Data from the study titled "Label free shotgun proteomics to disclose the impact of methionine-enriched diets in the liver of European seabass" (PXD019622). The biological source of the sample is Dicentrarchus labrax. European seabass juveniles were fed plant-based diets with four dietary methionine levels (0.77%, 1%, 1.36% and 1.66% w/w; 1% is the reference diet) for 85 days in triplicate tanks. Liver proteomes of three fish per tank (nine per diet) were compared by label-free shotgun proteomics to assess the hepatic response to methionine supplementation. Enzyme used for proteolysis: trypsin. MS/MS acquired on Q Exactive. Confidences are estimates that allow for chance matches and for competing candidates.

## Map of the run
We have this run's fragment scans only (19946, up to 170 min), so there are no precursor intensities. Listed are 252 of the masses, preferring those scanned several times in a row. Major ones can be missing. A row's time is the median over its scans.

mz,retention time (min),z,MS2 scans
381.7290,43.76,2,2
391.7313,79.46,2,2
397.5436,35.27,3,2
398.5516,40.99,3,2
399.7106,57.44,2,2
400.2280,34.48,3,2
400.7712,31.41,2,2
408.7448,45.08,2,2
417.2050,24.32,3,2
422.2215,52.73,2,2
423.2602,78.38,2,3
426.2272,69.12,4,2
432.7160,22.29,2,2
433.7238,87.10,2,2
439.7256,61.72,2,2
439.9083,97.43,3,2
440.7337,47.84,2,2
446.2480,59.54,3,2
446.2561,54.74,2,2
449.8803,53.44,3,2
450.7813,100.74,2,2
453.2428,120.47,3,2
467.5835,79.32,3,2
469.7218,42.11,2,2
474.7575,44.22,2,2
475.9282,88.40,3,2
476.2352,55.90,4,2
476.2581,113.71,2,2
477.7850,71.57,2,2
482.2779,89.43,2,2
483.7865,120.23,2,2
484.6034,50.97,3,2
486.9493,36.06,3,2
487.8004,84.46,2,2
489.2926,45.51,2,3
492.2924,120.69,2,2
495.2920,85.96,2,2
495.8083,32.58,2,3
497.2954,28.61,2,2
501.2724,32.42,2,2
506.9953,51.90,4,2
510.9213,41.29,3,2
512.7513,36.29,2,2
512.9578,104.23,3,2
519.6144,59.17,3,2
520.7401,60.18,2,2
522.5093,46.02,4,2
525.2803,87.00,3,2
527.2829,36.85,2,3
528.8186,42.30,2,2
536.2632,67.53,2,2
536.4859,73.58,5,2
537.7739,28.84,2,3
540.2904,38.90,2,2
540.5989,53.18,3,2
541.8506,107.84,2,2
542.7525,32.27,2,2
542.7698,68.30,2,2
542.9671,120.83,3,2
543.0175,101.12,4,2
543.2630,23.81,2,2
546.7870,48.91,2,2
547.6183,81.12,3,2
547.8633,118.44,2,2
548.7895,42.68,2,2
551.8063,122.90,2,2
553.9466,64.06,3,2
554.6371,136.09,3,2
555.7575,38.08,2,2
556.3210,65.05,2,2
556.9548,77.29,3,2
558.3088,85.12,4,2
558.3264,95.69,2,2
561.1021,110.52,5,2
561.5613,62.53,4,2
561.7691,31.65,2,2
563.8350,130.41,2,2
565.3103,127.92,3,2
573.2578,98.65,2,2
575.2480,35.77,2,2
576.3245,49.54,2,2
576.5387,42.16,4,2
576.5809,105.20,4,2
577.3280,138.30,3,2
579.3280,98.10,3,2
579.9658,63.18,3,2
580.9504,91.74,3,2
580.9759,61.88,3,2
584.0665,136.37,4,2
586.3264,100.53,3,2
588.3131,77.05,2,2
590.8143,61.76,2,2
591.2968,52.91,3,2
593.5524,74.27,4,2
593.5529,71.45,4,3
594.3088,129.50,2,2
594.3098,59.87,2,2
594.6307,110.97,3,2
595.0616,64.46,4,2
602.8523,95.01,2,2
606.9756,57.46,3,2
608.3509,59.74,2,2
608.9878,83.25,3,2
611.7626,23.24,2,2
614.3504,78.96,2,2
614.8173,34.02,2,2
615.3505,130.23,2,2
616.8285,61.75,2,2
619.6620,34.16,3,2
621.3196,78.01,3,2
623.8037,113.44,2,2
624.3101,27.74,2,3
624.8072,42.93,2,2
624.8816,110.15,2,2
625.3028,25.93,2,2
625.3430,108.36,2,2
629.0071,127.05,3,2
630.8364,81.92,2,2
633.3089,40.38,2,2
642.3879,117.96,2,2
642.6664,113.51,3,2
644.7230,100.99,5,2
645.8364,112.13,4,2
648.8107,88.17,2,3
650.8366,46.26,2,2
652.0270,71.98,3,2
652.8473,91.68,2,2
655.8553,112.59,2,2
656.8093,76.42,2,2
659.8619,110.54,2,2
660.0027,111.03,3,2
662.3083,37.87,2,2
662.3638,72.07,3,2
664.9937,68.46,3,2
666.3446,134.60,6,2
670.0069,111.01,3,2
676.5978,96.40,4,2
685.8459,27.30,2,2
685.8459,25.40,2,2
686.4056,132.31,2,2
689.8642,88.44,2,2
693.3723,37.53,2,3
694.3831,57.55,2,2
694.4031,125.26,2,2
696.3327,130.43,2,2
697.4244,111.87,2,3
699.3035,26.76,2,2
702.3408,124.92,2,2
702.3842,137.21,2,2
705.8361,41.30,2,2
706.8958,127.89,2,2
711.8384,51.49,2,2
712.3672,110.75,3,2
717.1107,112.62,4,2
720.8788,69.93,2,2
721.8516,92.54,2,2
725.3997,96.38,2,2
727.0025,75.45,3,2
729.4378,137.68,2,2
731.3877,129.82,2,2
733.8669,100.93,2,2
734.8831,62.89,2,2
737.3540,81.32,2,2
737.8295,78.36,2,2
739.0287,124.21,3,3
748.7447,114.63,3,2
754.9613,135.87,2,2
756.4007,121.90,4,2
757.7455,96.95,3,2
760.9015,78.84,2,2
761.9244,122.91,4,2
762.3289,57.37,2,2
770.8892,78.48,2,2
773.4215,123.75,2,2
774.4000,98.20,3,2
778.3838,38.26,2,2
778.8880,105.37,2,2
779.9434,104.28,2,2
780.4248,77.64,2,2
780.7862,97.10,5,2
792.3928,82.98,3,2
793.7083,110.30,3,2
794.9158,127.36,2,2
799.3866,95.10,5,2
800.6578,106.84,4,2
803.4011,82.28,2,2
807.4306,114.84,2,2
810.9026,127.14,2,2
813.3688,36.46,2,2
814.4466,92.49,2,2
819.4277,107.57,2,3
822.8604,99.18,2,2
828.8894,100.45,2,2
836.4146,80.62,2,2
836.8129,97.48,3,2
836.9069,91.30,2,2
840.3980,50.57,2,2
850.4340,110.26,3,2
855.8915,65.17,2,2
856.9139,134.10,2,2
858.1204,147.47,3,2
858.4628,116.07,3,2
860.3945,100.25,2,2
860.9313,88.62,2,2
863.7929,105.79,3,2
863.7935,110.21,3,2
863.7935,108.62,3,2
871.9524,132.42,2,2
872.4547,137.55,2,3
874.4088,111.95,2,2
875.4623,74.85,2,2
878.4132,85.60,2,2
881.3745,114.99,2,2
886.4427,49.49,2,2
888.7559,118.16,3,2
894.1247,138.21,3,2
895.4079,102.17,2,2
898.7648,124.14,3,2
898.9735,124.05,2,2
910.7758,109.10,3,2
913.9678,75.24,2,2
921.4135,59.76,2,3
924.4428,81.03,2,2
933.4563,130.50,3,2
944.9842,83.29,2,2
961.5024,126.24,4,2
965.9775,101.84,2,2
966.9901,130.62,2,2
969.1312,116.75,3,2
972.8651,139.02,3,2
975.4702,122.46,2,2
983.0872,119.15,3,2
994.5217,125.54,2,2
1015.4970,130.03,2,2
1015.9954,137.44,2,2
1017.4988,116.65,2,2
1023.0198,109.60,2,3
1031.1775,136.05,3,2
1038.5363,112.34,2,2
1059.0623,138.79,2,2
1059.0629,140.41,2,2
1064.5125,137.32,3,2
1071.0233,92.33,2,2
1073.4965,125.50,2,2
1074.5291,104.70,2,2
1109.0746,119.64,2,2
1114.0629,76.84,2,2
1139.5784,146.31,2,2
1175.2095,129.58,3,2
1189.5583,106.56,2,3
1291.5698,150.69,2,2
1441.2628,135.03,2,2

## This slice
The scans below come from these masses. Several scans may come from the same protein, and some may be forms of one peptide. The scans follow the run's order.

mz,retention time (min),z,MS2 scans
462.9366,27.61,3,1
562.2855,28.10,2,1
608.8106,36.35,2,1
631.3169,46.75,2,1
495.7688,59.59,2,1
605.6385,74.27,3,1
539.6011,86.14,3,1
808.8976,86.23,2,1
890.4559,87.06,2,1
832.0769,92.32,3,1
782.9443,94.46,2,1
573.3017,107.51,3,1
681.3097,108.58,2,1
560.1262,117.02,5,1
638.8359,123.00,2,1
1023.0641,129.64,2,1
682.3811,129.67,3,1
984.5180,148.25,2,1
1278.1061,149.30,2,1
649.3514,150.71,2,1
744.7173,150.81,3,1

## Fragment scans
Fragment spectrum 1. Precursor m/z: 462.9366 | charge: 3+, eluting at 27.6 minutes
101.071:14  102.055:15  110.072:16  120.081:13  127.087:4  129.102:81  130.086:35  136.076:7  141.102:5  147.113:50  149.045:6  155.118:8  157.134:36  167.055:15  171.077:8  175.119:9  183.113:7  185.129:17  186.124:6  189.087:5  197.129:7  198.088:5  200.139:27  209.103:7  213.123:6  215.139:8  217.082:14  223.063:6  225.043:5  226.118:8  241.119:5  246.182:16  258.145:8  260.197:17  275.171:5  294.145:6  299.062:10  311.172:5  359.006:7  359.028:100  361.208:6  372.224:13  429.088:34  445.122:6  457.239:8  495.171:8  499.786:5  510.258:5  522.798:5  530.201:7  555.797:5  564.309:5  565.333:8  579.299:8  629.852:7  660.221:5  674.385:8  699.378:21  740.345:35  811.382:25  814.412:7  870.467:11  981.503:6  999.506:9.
Putative IDs:
1. KELQTLREEIK [0.99]
Ions assigned: y1-18 = 129.102 | y1 = 147.113 | y1-17 = 130.086 | y2 = 260.197 | imm E = 102.055 | imm Q = 101.071 | b2 = 258.145 | y9^2 = 565.333 | y5 = 674.385 | y10^2 = 629.852 | b9^2 = 564.309 | b8^2 = 499.786 | b2-17 = 241.119 | b9-17^2 = 555.797

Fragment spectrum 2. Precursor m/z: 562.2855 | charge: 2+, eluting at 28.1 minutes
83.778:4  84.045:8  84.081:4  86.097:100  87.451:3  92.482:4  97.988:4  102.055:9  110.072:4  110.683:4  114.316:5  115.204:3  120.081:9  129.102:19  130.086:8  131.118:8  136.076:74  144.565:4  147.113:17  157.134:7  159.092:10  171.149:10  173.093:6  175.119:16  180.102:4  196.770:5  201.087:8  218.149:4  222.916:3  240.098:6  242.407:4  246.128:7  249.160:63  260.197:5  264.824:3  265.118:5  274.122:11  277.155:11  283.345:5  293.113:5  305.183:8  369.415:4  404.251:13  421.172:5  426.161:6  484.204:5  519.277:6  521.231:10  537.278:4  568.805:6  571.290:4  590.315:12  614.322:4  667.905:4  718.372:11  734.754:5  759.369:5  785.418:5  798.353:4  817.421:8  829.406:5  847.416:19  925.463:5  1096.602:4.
Putative IDs:
1. LYEQADVSAK [0.99]
Ions assigned: imm L/I = 86.097 | imm Y = 136.076 | a2 = 249.160 | y8 = 847.416 | y1-18 = 129.102 | y1 = 147.113 | y4 = 404.251 | y6 = 590.315 | b2 = 277.155 | y7 = 718.372 | imm E = 102.055 | y1-17 = 130.086 | y3 = 305.183 | imm E-18 = 84.045 | y5 = 519.277 | y8-18 = 829.406 | int. YEQ = 421.172 | int. YE = 293.113 | int. YE-28 = 265.118 | y2 = 218.149 | imm K-17 = 84.081

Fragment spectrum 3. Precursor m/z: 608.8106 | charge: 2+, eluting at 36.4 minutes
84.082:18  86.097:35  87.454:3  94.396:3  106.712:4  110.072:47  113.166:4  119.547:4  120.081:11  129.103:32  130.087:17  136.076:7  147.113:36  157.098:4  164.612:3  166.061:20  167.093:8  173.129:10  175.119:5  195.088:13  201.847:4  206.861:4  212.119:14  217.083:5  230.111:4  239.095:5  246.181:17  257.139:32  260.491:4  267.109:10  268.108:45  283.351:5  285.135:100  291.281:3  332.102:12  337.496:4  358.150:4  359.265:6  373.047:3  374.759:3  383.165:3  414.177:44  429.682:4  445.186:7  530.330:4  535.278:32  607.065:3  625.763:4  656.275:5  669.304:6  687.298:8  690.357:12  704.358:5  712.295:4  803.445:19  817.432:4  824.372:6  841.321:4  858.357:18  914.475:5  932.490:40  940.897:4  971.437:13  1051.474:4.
Putative IDs:
1. FHEIC(cam)GNLVK [0.99]
Ions assigned: b2 = 285.135 | imm H = 110.072 | b3 = 414.177 | y8 = 932.490 | y1 = 147.113 | imm L/I = 86.097 | a2 = 257.139 | y1-18 = 129.103 | y9^2 = 535.278 | y7 = 803.445 | b7 = 858.357 | imm K-17 = 84.082 | y1-17 = 130.087 | y2 = 246.181 | b8 = 971.437 | int. C(cam)GN = 332.102 | y6 = 690.357 | imm F = 120.081 | int. HE = 267.109 | b5 = 687.298 | int. IC(cam)GN = 445.186 | y3 = 359.265 | y8-18 = 914.475 | b7^2 = 429.682 | y5 = 530.330

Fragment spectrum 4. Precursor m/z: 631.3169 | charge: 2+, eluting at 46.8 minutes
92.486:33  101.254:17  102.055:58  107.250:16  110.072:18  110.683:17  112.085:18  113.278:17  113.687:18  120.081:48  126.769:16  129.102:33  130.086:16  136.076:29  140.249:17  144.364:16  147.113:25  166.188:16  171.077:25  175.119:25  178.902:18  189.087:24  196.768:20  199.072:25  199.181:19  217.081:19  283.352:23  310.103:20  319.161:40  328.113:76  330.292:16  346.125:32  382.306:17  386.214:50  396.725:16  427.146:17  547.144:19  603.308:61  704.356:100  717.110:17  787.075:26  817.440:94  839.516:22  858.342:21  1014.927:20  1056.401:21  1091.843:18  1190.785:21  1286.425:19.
Putative IDs:
1. ESEVLTGNLGDK [0.99]
Ions assigned: y7 = 704.356 | y8 = 817.440 | b3-18 = 328.113 | y6 = 603.308 | a1 = 102.055 | y3 = 319.161 | y1-18 = 129.102 | b3 = 346.125 | y1 = 147.113 | b2-18 = 199.072 | a2 = 189.087 | b2 = 217.081 | y1-17 = 130.086

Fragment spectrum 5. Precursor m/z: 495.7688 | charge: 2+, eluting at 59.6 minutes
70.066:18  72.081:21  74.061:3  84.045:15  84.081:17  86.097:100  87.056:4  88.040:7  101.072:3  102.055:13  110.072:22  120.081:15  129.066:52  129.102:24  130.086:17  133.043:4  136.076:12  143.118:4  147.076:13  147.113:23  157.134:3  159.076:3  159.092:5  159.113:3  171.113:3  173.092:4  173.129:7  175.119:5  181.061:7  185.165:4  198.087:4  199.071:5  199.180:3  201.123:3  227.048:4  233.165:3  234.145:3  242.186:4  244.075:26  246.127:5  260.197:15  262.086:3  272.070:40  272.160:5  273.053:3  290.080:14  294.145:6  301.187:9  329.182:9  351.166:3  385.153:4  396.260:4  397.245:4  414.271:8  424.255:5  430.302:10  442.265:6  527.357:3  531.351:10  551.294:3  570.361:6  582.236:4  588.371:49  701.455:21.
Putative IDs:
1. EC(cam)LGTGLLK [0.99]
Ions assigned: imm L/I = 86.097 | y6 = 588.371 | b2-18 = 272.070 | y1-18 = 129.102 | y1 = 147.113 | y7 = 701.455 | imm K-17 = 84.081 | y1-17 = 130.086 | y2 = 260.197 | imm E-18 = 84.045 | b2 = 290.080 | a1 = 102.055 | y4 = 430.302 | y5 = 531.351 | int. LGTG = 329.182 | y6-18 = 570.361 | int. LGT = 272.160 | y2-18 = 242.186 | int. LG-28 = 143.118 | b3-18 = 385.153 | imm C(cam) = 133.043 | int. LG = 171.113 | imm T = 74.061 | a2 = 262.086 | int. GT = 159.076

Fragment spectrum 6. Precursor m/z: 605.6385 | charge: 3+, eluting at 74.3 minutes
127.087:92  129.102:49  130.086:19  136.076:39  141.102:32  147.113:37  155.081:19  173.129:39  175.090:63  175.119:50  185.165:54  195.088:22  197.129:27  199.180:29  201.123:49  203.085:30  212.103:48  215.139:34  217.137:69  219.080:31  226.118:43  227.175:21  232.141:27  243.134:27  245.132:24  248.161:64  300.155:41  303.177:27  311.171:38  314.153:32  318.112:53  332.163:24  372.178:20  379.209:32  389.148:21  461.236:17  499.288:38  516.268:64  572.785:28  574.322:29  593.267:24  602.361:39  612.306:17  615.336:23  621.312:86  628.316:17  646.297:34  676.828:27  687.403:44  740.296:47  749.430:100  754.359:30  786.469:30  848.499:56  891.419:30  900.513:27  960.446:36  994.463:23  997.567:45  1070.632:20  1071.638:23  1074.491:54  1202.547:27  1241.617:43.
Putative IDs:
1. LSMIEPGPVHTEFETK [0.99]
Ions assigned: y11^2 = 621.312 | y2 = 248.161 | b2 = 201.123 | y1-18 = 129.102 | y11 = 1241.617 | a2 = 173.129 | y1 = 147.113 | b3-18 = 314.153 | y7 = 891.419 | y6 = 754.359 | y10^2 = 572.785 | y12-18^2 = 676.828 | b3 = 332.163 | y1-17 = 130.086 | y11-18^2 = 612.306
Further peaks fit a co-eluting peptide: IVPNVLLEQGK, 2+, precursor 605.36. Ions: y4 = 461.236 | y5 = 574.322 | y6 = 687.403 | y7 = 786.469 | y8 = 900.513 | y9 = 997.567

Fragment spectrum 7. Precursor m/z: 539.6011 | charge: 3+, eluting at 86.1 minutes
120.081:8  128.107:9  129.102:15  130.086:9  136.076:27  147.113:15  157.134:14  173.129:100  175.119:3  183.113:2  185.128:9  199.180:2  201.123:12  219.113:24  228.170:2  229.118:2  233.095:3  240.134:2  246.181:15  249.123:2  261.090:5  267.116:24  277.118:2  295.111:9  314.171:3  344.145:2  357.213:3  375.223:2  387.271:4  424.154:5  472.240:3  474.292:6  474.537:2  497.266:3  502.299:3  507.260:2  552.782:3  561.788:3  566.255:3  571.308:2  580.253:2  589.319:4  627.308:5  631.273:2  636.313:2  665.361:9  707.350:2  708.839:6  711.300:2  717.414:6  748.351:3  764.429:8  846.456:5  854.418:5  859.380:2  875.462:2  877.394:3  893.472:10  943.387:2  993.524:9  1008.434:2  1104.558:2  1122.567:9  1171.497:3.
Putative IDs:
1. SIYMEFEKDVEVK [0.99]
Ions assigned: a2 = 173.129 | imm Y = 136.076 | int. YM-28 = 267.116 | y1-18 = 129.102 | y1 = 147.113 | y2 = 246.181 | b2 = 201.123 | y1-17 = 130.086 | y8 = 993.524 | int. YM = 295.111 | y9 = 1122.567 | imm F = 120.081 | y11^2 = 708.839 | y6 = 717.414 | y4 = 474.292 | y7 = 846.456 | int. YME = 424.154 | y10^2 = 627.308 | int. ME = 261.090 | y5 = 589.319 | y9-18^2 = 552.782 | y9^2 = 561.788 | int. ME-28 = 233.095 | y3-18 = 357.213 | y8^2 = 497.266 | int. EKDV = 472.240 | y5-18 = 571.308 | y9-18 = 1104.558 | int. EF-28 = 249.123 | y2-18 = 228.170 | int. VE = 229.118 | int. DVE = 344.145 | y3 = 375.223 | b2-18 = 183.113 | int. EF = 277.118

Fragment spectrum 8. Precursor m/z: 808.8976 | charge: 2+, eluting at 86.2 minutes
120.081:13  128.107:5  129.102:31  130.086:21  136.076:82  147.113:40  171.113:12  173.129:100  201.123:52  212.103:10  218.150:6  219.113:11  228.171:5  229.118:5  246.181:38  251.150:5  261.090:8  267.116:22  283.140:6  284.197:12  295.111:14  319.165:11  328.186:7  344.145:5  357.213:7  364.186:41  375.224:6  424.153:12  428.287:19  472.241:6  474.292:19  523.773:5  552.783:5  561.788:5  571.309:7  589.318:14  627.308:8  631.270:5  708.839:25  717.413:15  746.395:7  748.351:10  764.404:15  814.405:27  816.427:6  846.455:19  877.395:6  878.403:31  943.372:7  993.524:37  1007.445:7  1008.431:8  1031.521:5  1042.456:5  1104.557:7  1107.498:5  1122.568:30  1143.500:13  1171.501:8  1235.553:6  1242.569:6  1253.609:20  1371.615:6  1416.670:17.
Same neutral mass as scan 7, at another charge and at about the same time. The peaks in common include that scan's y5, y6, y7, y8, y9, y9^2, y10^2 and y11^2.
Putative IDs:
1. SIYMEFEKDVEVK [0.99]
Ions assigned: a2 = 173.129 | imm Y = 136.076 | b2 = 201.123 | b3 = 364.186 | y1 = 147.113 | y2 = 246.181 | y8 = 993.524 | y1-18 = 129.102 | y9 = 1122.568 | y11^2 = 708.839 | int. YM-28 = 267.116 | y1-17 = 130.086 | y10 = 1253.609 | y4 = 474.292 | y7 = 846.455 | y11 = 1416.670 | y6 = 717.413 | int. YM = 295.111 | y5 = 589.318 | b9 = 1143.500 | imm F = 120.081 | int. YME = 424.153 | y10^2 = 627.308 | int. ME = 261.090 | y5-18 = 571.309 | y3-18 = 357.213 | int. VEV = 328.186 | y9-18 = 1104.557 | y3 = 375.224 | b10 = 1242.569 | int. EKDV = 472.241 | b11 = 1371.615 | int. VE = 229.118 | y9-18^2 = 552.783 | y9^2 = 561.788 | y2-18 = 228.171 | int. DVE = 344.145

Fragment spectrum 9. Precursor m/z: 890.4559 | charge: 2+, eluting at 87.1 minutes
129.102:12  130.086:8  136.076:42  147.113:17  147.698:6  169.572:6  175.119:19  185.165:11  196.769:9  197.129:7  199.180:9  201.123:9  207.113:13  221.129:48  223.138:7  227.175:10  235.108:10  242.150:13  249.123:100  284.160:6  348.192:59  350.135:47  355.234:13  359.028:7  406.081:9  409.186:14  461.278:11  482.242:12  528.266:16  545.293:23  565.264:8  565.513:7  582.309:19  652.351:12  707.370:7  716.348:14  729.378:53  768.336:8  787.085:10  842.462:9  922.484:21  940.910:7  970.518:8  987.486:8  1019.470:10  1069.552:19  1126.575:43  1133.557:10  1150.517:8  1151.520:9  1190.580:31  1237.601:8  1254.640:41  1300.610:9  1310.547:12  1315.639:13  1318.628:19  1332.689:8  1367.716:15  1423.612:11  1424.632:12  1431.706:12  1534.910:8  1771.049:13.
Putative IDs: unknown

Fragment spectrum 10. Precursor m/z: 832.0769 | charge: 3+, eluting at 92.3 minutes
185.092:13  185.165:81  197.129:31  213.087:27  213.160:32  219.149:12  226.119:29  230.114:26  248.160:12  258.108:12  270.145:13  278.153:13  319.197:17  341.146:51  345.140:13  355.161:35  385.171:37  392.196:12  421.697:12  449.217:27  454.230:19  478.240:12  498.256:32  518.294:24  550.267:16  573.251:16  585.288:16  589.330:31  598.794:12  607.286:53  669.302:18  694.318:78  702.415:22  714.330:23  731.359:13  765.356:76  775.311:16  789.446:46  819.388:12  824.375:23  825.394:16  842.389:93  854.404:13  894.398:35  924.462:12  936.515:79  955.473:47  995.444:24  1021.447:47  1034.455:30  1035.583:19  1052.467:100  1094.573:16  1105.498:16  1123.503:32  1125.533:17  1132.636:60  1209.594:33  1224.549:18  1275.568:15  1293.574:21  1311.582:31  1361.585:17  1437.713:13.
Putative IDs:
1. VFKEDEASDPDQPVFSLAAQATK via the M+1 peak [0.99]
Ions assigned: y9 = 936.515 | y11 = 1132.636 | int. PDQ = 341.146 | b9 = 1021.447 | y8 = 789.446 | y6 = 589.330 | y5 = 518.294 | y7 = 702.415 | y10 = 1035.583 | y3 = 319.197 | b12 = 1361.585 | y2 = 248.160 | b7 = 819.388 | a2 = 219.149

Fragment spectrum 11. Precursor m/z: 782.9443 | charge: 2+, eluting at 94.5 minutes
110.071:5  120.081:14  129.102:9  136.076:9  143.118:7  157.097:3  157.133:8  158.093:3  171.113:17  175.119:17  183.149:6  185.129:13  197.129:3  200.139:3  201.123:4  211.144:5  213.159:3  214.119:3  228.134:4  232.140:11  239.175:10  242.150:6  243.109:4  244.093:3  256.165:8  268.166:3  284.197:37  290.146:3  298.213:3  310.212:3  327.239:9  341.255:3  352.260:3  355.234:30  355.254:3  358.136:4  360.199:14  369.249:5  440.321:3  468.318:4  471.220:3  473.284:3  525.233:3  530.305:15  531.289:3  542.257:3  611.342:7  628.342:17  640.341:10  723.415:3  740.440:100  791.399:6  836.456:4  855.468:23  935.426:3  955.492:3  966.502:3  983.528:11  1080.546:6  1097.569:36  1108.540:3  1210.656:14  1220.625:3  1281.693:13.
Putative IDs:
1. VAIAINQDPLGIQGR [0.99]
Ions assigned: y7 = 740.440 | b3 = 284.197 | y10 = 1097.569 | b4 = 355.234 | y8 = 855.468 | b2 = 171.113 | y1 = 175.119 | y5 = 530.305 | y11 = 1210.656 | y3 = 360.199 | int. AI = 185.129 | y12 = 1281.693 | y9 = 983.528 | y2 = 232.140 | a4 = 327.239 | int. AI-28 = 157.133 | int. AIA = 256.165 | a2 = 143.118 | y10-17 = 1080.546 | int. PL-28 = 183.149 | int. IQ = 242.150 | int. PL = 211.144 | int. AIAI = 369.249 | int. NQ = 243.109 | int. NQD = 358.136 | int. IN = 228.134 | b5 = 468.318 | a5 = 440.321 | int. IAI = 298.213 | y4 = 473.284 | y1-17 = 158.093 | int. QD = 244.093 | int. PLG = 268.166 | y9-17 = 966.502 | int. INQD = 471.220 | int. IN-28 = 200.139 | y7-17 = 723.415

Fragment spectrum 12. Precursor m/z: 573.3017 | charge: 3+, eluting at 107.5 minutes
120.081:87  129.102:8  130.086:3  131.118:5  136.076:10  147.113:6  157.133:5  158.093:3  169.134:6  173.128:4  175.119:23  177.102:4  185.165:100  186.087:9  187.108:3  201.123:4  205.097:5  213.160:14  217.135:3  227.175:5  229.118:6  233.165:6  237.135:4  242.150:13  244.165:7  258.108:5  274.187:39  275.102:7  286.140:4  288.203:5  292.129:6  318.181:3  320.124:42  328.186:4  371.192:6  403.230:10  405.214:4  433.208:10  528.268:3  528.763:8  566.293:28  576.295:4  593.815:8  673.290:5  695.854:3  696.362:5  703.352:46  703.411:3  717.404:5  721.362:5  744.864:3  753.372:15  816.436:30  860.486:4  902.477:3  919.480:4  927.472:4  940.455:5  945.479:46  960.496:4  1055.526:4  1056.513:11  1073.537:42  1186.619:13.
Putative IDs:
1. VIDGFLQELHYEVR [0.99]
Ions assigned: a2 = 185.165 | imm F = 120.081 | y7 = 945.479 | y5 = 703.352 | int. DGF = 320.124 | y8 = 1073.537 | y2 = 274.187 | y6 = 816.436 | y4 = 566.293 | y1 = 175.119 | y12^2 = 753.372 | b2 = 213.160 | y9 = 1186.619 | int. LQ = 242.150 | y8-17 = 1056.513 | y3 = 403.230 | int. IDGF = 433.208 | imm Y = 136.076 | y9^2 = 593.815 | y8-17^2 = 528.763 | int. LQE = 371.192 | int. ID = 229.118 | y11^2 isotope = 696.362 | int. QE = 258.108 | int. GF = 205.097 | b3 = 328.186 | int. ID-28 = 201.123 | int. GF-28 = 177.102 | y7-18 = 927.472 | int. IDG = 286.140 | y8-18 = 1055.526 | y11^2 = 695.854 | y12-17^2 = 744.864 | int. GFL = 318.181 | y1-17 = 158.093 | y8-18^2 = 528.268

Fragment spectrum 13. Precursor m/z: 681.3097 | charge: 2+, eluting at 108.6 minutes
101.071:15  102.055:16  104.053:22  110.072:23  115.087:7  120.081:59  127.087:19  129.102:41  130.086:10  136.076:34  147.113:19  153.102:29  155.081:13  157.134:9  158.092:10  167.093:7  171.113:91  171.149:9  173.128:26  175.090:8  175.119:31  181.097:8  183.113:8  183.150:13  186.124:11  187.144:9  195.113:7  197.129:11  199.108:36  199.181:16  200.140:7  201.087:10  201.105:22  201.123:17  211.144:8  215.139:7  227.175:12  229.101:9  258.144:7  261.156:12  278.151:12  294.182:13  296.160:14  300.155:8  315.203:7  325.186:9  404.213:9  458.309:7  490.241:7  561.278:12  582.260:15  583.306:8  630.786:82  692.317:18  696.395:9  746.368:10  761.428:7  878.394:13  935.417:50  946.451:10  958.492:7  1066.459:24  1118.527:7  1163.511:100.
Putative IDs:
1. TPPMGWMAWER [0.99]
Ions assigned: y9 = 1163.511 | a2 = 171.113 | y10^2 = 630.786 | y7 = 935.417 | b2 = 199.108 | y1 = 175.119 | y8 = 1066.459 | imm M = 104.053 | int. PM-28 = 201.105 | y5 = 692.317 | imm E = 102.055 | y9^2 = 582.260 | b3 = 296.160 | y6 = 878.394 | y4 = 561.278 | b3-18 = 278.151 | y1-17 = 158.092 | int. PM = 229.101 | b2-18 = 181.097 | int. PP = 195.113 | y3 = 490.241
Further peaks fit a co-eluting peptide: ILTESGLPITAAENLDDAAK, 3+, precursor 681.36. Ions: y1 = 147.113 | b2 = 227.175 | y4 = 404.213 | y7 = 746.368 | y9 = 946.451 | y11 = 1118.527

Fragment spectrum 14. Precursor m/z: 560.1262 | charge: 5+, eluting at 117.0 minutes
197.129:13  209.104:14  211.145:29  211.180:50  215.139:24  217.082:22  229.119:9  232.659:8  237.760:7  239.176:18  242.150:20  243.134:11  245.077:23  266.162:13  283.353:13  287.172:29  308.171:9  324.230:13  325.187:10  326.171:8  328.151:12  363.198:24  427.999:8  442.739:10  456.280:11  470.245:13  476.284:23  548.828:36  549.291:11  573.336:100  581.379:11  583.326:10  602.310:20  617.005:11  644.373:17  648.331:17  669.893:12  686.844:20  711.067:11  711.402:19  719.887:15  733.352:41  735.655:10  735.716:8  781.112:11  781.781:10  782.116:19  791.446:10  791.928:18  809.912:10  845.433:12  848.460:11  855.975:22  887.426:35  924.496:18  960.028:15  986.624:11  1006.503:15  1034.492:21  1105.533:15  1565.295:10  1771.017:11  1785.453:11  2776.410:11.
Putative IDs:
1. TLAGLPLLVAHKEDEIPVLRDELVR [0.90]
Ions assigned: y9^2 = 548.828 | b2 = 215.139 | y14^2 = 855.975 | y18^3 isotope = 711.402 | y13^2 = 791.928 | y15^2 = 924.496 | y16^2 = 960.028 | b2-18 = 197.129 | y11^2 = 669.893 | y20^3 = 781.112 | y18^3 = 711.067 | b5 = 456.280 | b4-18 = 325.187

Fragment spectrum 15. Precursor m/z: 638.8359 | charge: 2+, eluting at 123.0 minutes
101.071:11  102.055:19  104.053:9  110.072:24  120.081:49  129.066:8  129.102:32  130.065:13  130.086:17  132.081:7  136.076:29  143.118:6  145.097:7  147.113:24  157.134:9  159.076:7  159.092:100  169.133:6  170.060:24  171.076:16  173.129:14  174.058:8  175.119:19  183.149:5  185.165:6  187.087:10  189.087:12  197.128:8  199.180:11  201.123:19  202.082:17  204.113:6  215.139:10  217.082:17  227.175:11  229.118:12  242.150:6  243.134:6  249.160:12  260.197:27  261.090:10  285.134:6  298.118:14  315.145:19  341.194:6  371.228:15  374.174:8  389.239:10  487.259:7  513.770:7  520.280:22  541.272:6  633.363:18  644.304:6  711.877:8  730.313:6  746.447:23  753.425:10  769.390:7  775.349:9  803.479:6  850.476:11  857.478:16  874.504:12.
Putative IDs:
1. TDWQLIMELK [0.99]
Ions assigned: imm W = 159.092 | y1-18 = 129.102 | y2 = 260.197 | y1 = 147.113 | y6 = 746.447 | y4 = 520.280 | imm E = 102.055 | y5 = 633.363 | b2 = 217.082 | y1-17 = 130.086 | y7-17 = 857.478 | y3-18 = 371.228 | y7 = 874.504 | a2 = 189.087 | imm Q = 101.071 | y3 = 389.239 | imm M = 104.053 | int. IME = 374.174 | int. LIME = 487.259 | b5 = 644.304

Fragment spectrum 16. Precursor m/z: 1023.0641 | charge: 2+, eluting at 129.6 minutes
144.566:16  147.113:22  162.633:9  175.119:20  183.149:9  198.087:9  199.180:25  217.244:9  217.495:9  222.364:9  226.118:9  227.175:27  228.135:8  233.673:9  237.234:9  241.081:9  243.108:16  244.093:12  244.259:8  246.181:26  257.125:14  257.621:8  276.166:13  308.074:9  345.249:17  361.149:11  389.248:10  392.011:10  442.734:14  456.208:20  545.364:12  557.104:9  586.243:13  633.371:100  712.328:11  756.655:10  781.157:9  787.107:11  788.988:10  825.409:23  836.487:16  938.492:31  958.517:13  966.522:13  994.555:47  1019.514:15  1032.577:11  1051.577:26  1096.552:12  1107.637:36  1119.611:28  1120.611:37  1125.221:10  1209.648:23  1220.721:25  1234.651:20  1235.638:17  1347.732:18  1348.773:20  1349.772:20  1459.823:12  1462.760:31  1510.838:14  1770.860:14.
Putative IDs:
1. IPTEQQQLLSAYQSLVVK [0.99]
Ions assigned: y9 = 994.555 | y10 = 1107.637 | b8 = 938.492 | b9 = 1051.577 | y2 = 246.181 | y11 = 1220.721 | b11 = 1209.648 | b7 = 825.409 | y1 = 147.113 | int. PTEQ = 456.208 | y12 = 1348.773 | y12 isotope = 1349.772 | y3 = 345.249 | y7 = 836.487 | y17^2 = 966.522 | y5 = 545.364 | y13-17 = 1459.823 | int. PTEQQQ = 712.328 | a2 = 183.149

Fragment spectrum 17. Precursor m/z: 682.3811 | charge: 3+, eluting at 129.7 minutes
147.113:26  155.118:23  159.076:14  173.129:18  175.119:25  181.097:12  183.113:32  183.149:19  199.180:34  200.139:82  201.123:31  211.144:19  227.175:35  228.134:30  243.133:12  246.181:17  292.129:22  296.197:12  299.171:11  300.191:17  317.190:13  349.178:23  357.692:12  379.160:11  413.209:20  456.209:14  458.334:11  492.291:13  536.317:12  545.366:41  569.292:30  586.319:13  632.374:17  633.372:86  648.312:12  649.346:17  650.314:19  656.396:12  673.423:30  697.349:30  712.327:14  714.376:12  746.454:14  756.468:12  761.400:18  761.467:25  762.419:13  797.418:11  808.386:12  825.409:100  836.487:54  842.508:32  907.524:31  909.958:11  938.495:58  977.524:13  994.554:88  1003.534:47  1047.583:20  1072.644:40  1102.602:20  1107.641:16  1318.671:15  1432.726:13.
Same neutral mass as scan 16, in a different charge state and at about the same time. Recurring here: that scan's b7, b8, y1, y2, y5, y7, y9 and y10.
Putative IDs:
1. IPTEQQQLLSAYQSLVVK [0.99]
Ions assigned: b7 = 825.409 | y9 = 994.554 | b8 = 938.495 | y7 = 836.487 | y5 = 545.366 | y8 = 907.524 | y6 = 673.423 | b6 = 697.349 | b5 = 569.292 | y1 = 147.113 | b2 = 211.144 | a2 = 183.149 | y3^2 = 173.129 | int. SLV = 300.191 | y2 = 246.181 | y10 = 1107.641 | int. PTEQ = 456.209 | int. PTEQQQ = 712.327 | y9-17 = 977.524 | y6-17 = 656.396 | b7-17 = 808.386 | a7 = 797.418 | int. YQS = 379.160 | y4 = 458.334

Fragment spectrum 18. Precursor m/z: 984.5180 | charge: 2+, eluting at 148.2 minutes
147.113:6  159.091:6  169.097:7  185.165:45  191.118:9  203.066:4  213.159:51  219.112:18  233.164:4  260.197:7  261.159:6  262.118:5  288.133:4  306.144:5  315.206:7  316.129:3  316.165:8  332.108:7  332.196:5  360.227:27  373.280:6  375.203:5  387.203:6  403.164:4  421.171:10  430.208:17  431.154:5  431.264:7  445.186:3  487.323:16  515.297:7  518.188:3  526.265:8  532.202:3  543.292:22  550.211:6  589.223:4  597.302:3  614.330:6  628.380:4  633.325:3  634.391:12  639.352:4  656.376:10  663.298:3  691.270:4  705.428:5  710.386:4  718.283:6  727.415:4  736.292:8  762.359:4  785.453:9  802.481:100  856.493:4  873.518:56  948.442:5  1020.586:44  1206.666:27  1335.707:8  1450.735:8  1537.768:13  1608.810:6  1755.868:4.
Putative IDs:
1. VIFASDEWFAPAFNLLK [0.99]
Ions assigned: y7 = 802.481 | y8 = 873.518 | b2 = 213.159 | a2 = 185.165 | y9 = 1020.586 | y10 = 1206.666 | b3 = 360.227 | int. PAFNL = 543.292 | int. FA = 219.112 | int. PAFN = 430.208 | y4 = 487.323 | y13 = 1537.768 | y5 = 634.391 | int. FASD = 421.171 | int. PAFNLL = 656.376 | int. FA-28 = 191.118 | y7-17 = 785.453 | y11 = 1335.707 | int. FAP = 316.165 | y12 = 1450.735 | int. AP = 169.097 | int. SDE = 332.108 | b4 = 431.264 | y2 = 260.197 | int. IF = 261.159 | y3 = 373.280 | imm W = 159.091 | y1 = 147.113 | int. FAPA = 387.203 | y14 = 1608.810 | int. DEW = 431.154 | y6 = 705.428 | b8 = 948.442 | int. FAS = 306.144 | int. IFA = 332.196 | int. FNL = 375.203 | int. FN = 262.118 | int. EW-28 = 288.133 | int. IF-28 = 233.164 | b7 = 762.359 | int. SD = 203.066 | y8-17 = 856.493 | y15 = 1755.868 | b6 = 633.325 | int. SDEW = 518.188 | int. EW = 316.129

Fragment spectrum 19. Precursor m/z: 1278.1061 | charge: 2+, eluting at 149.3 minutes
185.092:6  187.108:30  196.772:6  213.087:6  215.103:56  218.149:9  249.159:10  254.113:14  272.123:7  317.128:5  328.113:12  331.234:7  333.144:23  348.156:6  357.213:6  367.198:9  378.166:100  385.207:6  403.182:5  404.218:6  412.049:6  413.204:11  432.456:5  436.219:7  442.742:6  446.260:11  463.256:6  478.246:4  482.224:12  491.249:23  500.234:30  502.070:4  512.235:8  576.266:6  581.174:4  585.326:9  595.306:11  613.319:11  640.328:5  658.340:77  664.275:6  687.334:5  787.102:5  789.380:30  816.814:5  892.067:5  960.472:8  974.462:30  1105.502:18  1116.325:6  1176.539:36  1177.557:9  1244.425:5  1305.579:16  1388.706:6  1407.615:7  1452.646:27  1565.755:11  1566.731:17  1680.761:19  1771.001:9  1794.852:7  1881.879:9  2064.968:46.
Putative IDs:
1. DVYLPSSIDIFEAMGQMPDDIAK [0.99]
Ions assigned: b3 = 378.166 | y6 = 658.340 | b2 = 215.103 | y19 = 2064.968 | y11 = 1176.539 | y9 = 974.462 | a2 = 187.108 | y7 = 789.380 | int. PSSID = 500.234 | y13 = 1452.646 | b4 = 491.249 | y15 = 1680.761 | y10 = 1105.502 | y12 = 1305.579 | int. PSS-18 = 254.113 | int. PDD = 328.113 | y4 = 446.260 | int. PSSIDI = 613.319 | y2 = 218.149 | int. PDDIA = 512.235 | int. PSS = 272.123 | y3 = 331.234 | int. FEA = 348.156 | int. PD = 213.087 | int. LPSS = 385.207 | int. PS = 185.092 | a4 = 463.256 | int. SSID = 403.182 | y6-18 = 640.328 | int. MGQ = 317.128

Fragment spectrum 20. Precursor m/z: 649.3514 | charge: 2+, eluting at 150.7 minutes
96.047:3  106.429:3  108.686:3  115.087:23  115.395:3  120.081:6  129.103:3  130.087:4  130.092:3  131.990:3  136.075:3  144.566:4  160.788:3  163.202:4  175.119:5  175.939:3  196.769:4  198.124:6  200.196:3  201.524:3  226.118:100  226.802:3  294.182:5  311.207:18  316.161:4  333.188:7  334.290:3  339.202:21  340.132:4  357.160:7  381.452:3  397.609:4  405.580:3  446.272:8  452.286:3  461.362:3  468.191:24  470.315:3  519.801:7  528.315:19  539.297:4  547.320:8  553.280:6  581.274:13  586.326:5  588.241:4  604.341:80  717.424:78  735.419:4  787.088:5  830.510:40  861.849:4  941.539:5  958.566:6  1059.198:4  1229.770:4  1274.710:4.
Putative IDs: no reliable match

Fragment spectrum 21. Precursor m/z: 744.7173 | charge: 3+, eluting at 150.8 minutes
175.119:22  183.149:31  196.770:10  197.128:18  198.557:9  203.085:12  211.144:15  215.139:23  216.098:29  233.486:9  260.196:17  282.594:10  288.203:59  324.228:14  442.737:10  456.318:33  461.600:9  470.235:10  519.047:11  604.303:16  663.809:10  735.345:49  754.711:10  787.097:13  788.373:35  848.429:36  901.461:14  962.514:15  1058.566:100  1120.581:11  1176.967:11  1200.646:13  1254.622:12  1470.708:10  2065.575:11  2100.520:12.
Putative IDs:
1. SQMALWAIMAAPLIMSNDLR [0.99]
Ions assigned: y9 = 1058.566 | y2 = 288.203 | y6 = 735.345 | y7 = 848.429 | b7 = 788.373 | int. PL-28 = 183.149 | b2 = 216.098 | y1 = 175.119 | y5 = 604.303 | int. PL = 211.144 | b8 = 901.461 | int. PLI = 324.228 | y11 = 1200.646 | int. MA = 203.085

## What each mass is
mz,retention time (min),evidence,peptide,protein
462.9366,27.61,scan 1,KELQTLREEIK,STX4
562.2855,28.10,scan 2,LYEQADVSAK,exoc4
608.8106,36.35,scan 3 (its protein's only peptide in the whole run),FHEIC(cam)GNLVK,RETREG1-3/ARL6IP-like N-terminal reticulon-homology domain-containing protein (A0A8P4K5Q2) (rests on one peptide)
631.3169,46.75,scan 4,ESEVLTGNLGDK,exoc4
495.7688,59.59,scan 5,EC(cam)LGTGLLK,Lysosome membrane protein 2 (A0A8C4F2D3)
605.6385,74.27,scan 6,LSMIEPGPVHTEFETK,rdh8a
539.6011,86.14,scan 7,SIYMEFEKDVEVK,Lysosome membrane protein 2 (A0A8C4F2D3)
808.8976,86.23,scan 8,SIYMEFEKDVEVK,Lysosome membrane protein 2 (A0A8C4F2D3)
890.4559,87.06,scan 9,unknown,-
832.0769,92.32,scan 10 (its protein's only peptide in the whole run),VFKEDEASDPDQPVFSLAAQATK via the M+1 peak,CIAO1 (rests on one peptide)
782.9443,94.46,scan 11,VAIAINQDPLGIQGR,Alpha-galactosidase (A0A8C4HQQ1)
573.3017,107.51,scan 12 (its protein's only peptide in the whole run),VIDGFLQELHYEVR,Bis(5'-nucleosyl)-tetraphosphatase [asymmetrical] (A0A8P4KM82) (rests on one peptide)
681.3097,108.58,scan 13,TPPMGWMAWER,Alpha-galactosidase (A0A8C4HQQ1)
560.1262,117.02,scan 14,TLAGLPLLVAHKEDEIPVLRDELVR,eif5b
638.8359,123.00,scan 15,TDWQLIMELK,eif5b
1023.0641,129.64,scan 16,IPTEQQQLLSAYQSLVVK,ufl1
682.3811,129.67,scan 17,IPTEQQQLLSAYQSLVVK,ufl1
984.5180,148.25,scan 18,VIFASDEWFAPAFNLLK,allc
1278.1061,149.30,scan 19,DVYLPSSIDIFEAMGQMPDDIAK,rdh8a
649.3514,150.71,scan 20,unknown,-
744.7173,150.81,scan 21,SQMALWAIMAAPLIMSNDLR,Alpha-galactosidase (A0A8C4HQQ1)

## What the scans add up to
- Scans 2 and 4: 2 peptides of Exocyst complex component Sec8 (exoc4, A0A8C4I468). These scans cover residues 401-410 and 704-715 of its 995 residues.
- Scans 5, 7 and 8: 2 peptides of Lysosome membrane protein 2 (LOC127370461, A0A8C4F2D3). These scans cover residues 279-291 and 323-331 of its 520 residues.
- Scans 6 and 19: 2 peptides of Retinol dehydrogenase (rdh8a, A0A8P4PWK9). These scans cover residues 182-197 and 220-242 of its 317 residues.
- Scans 11, 13 and 21: 3 peptides of Alpha-galactosidase (LOC127367454, A0A8C4HQQ1). These scans cover residues 26-36, 270-289 and 303-317 of its 438 residues.
- Scans 14 and 15: 2 peptides of Eukaryotic translation initiation factor 5B (eif5b, A0A8C4DPE4). These scans cover residues 923-947 and 1187-1196 of its 1202 residues.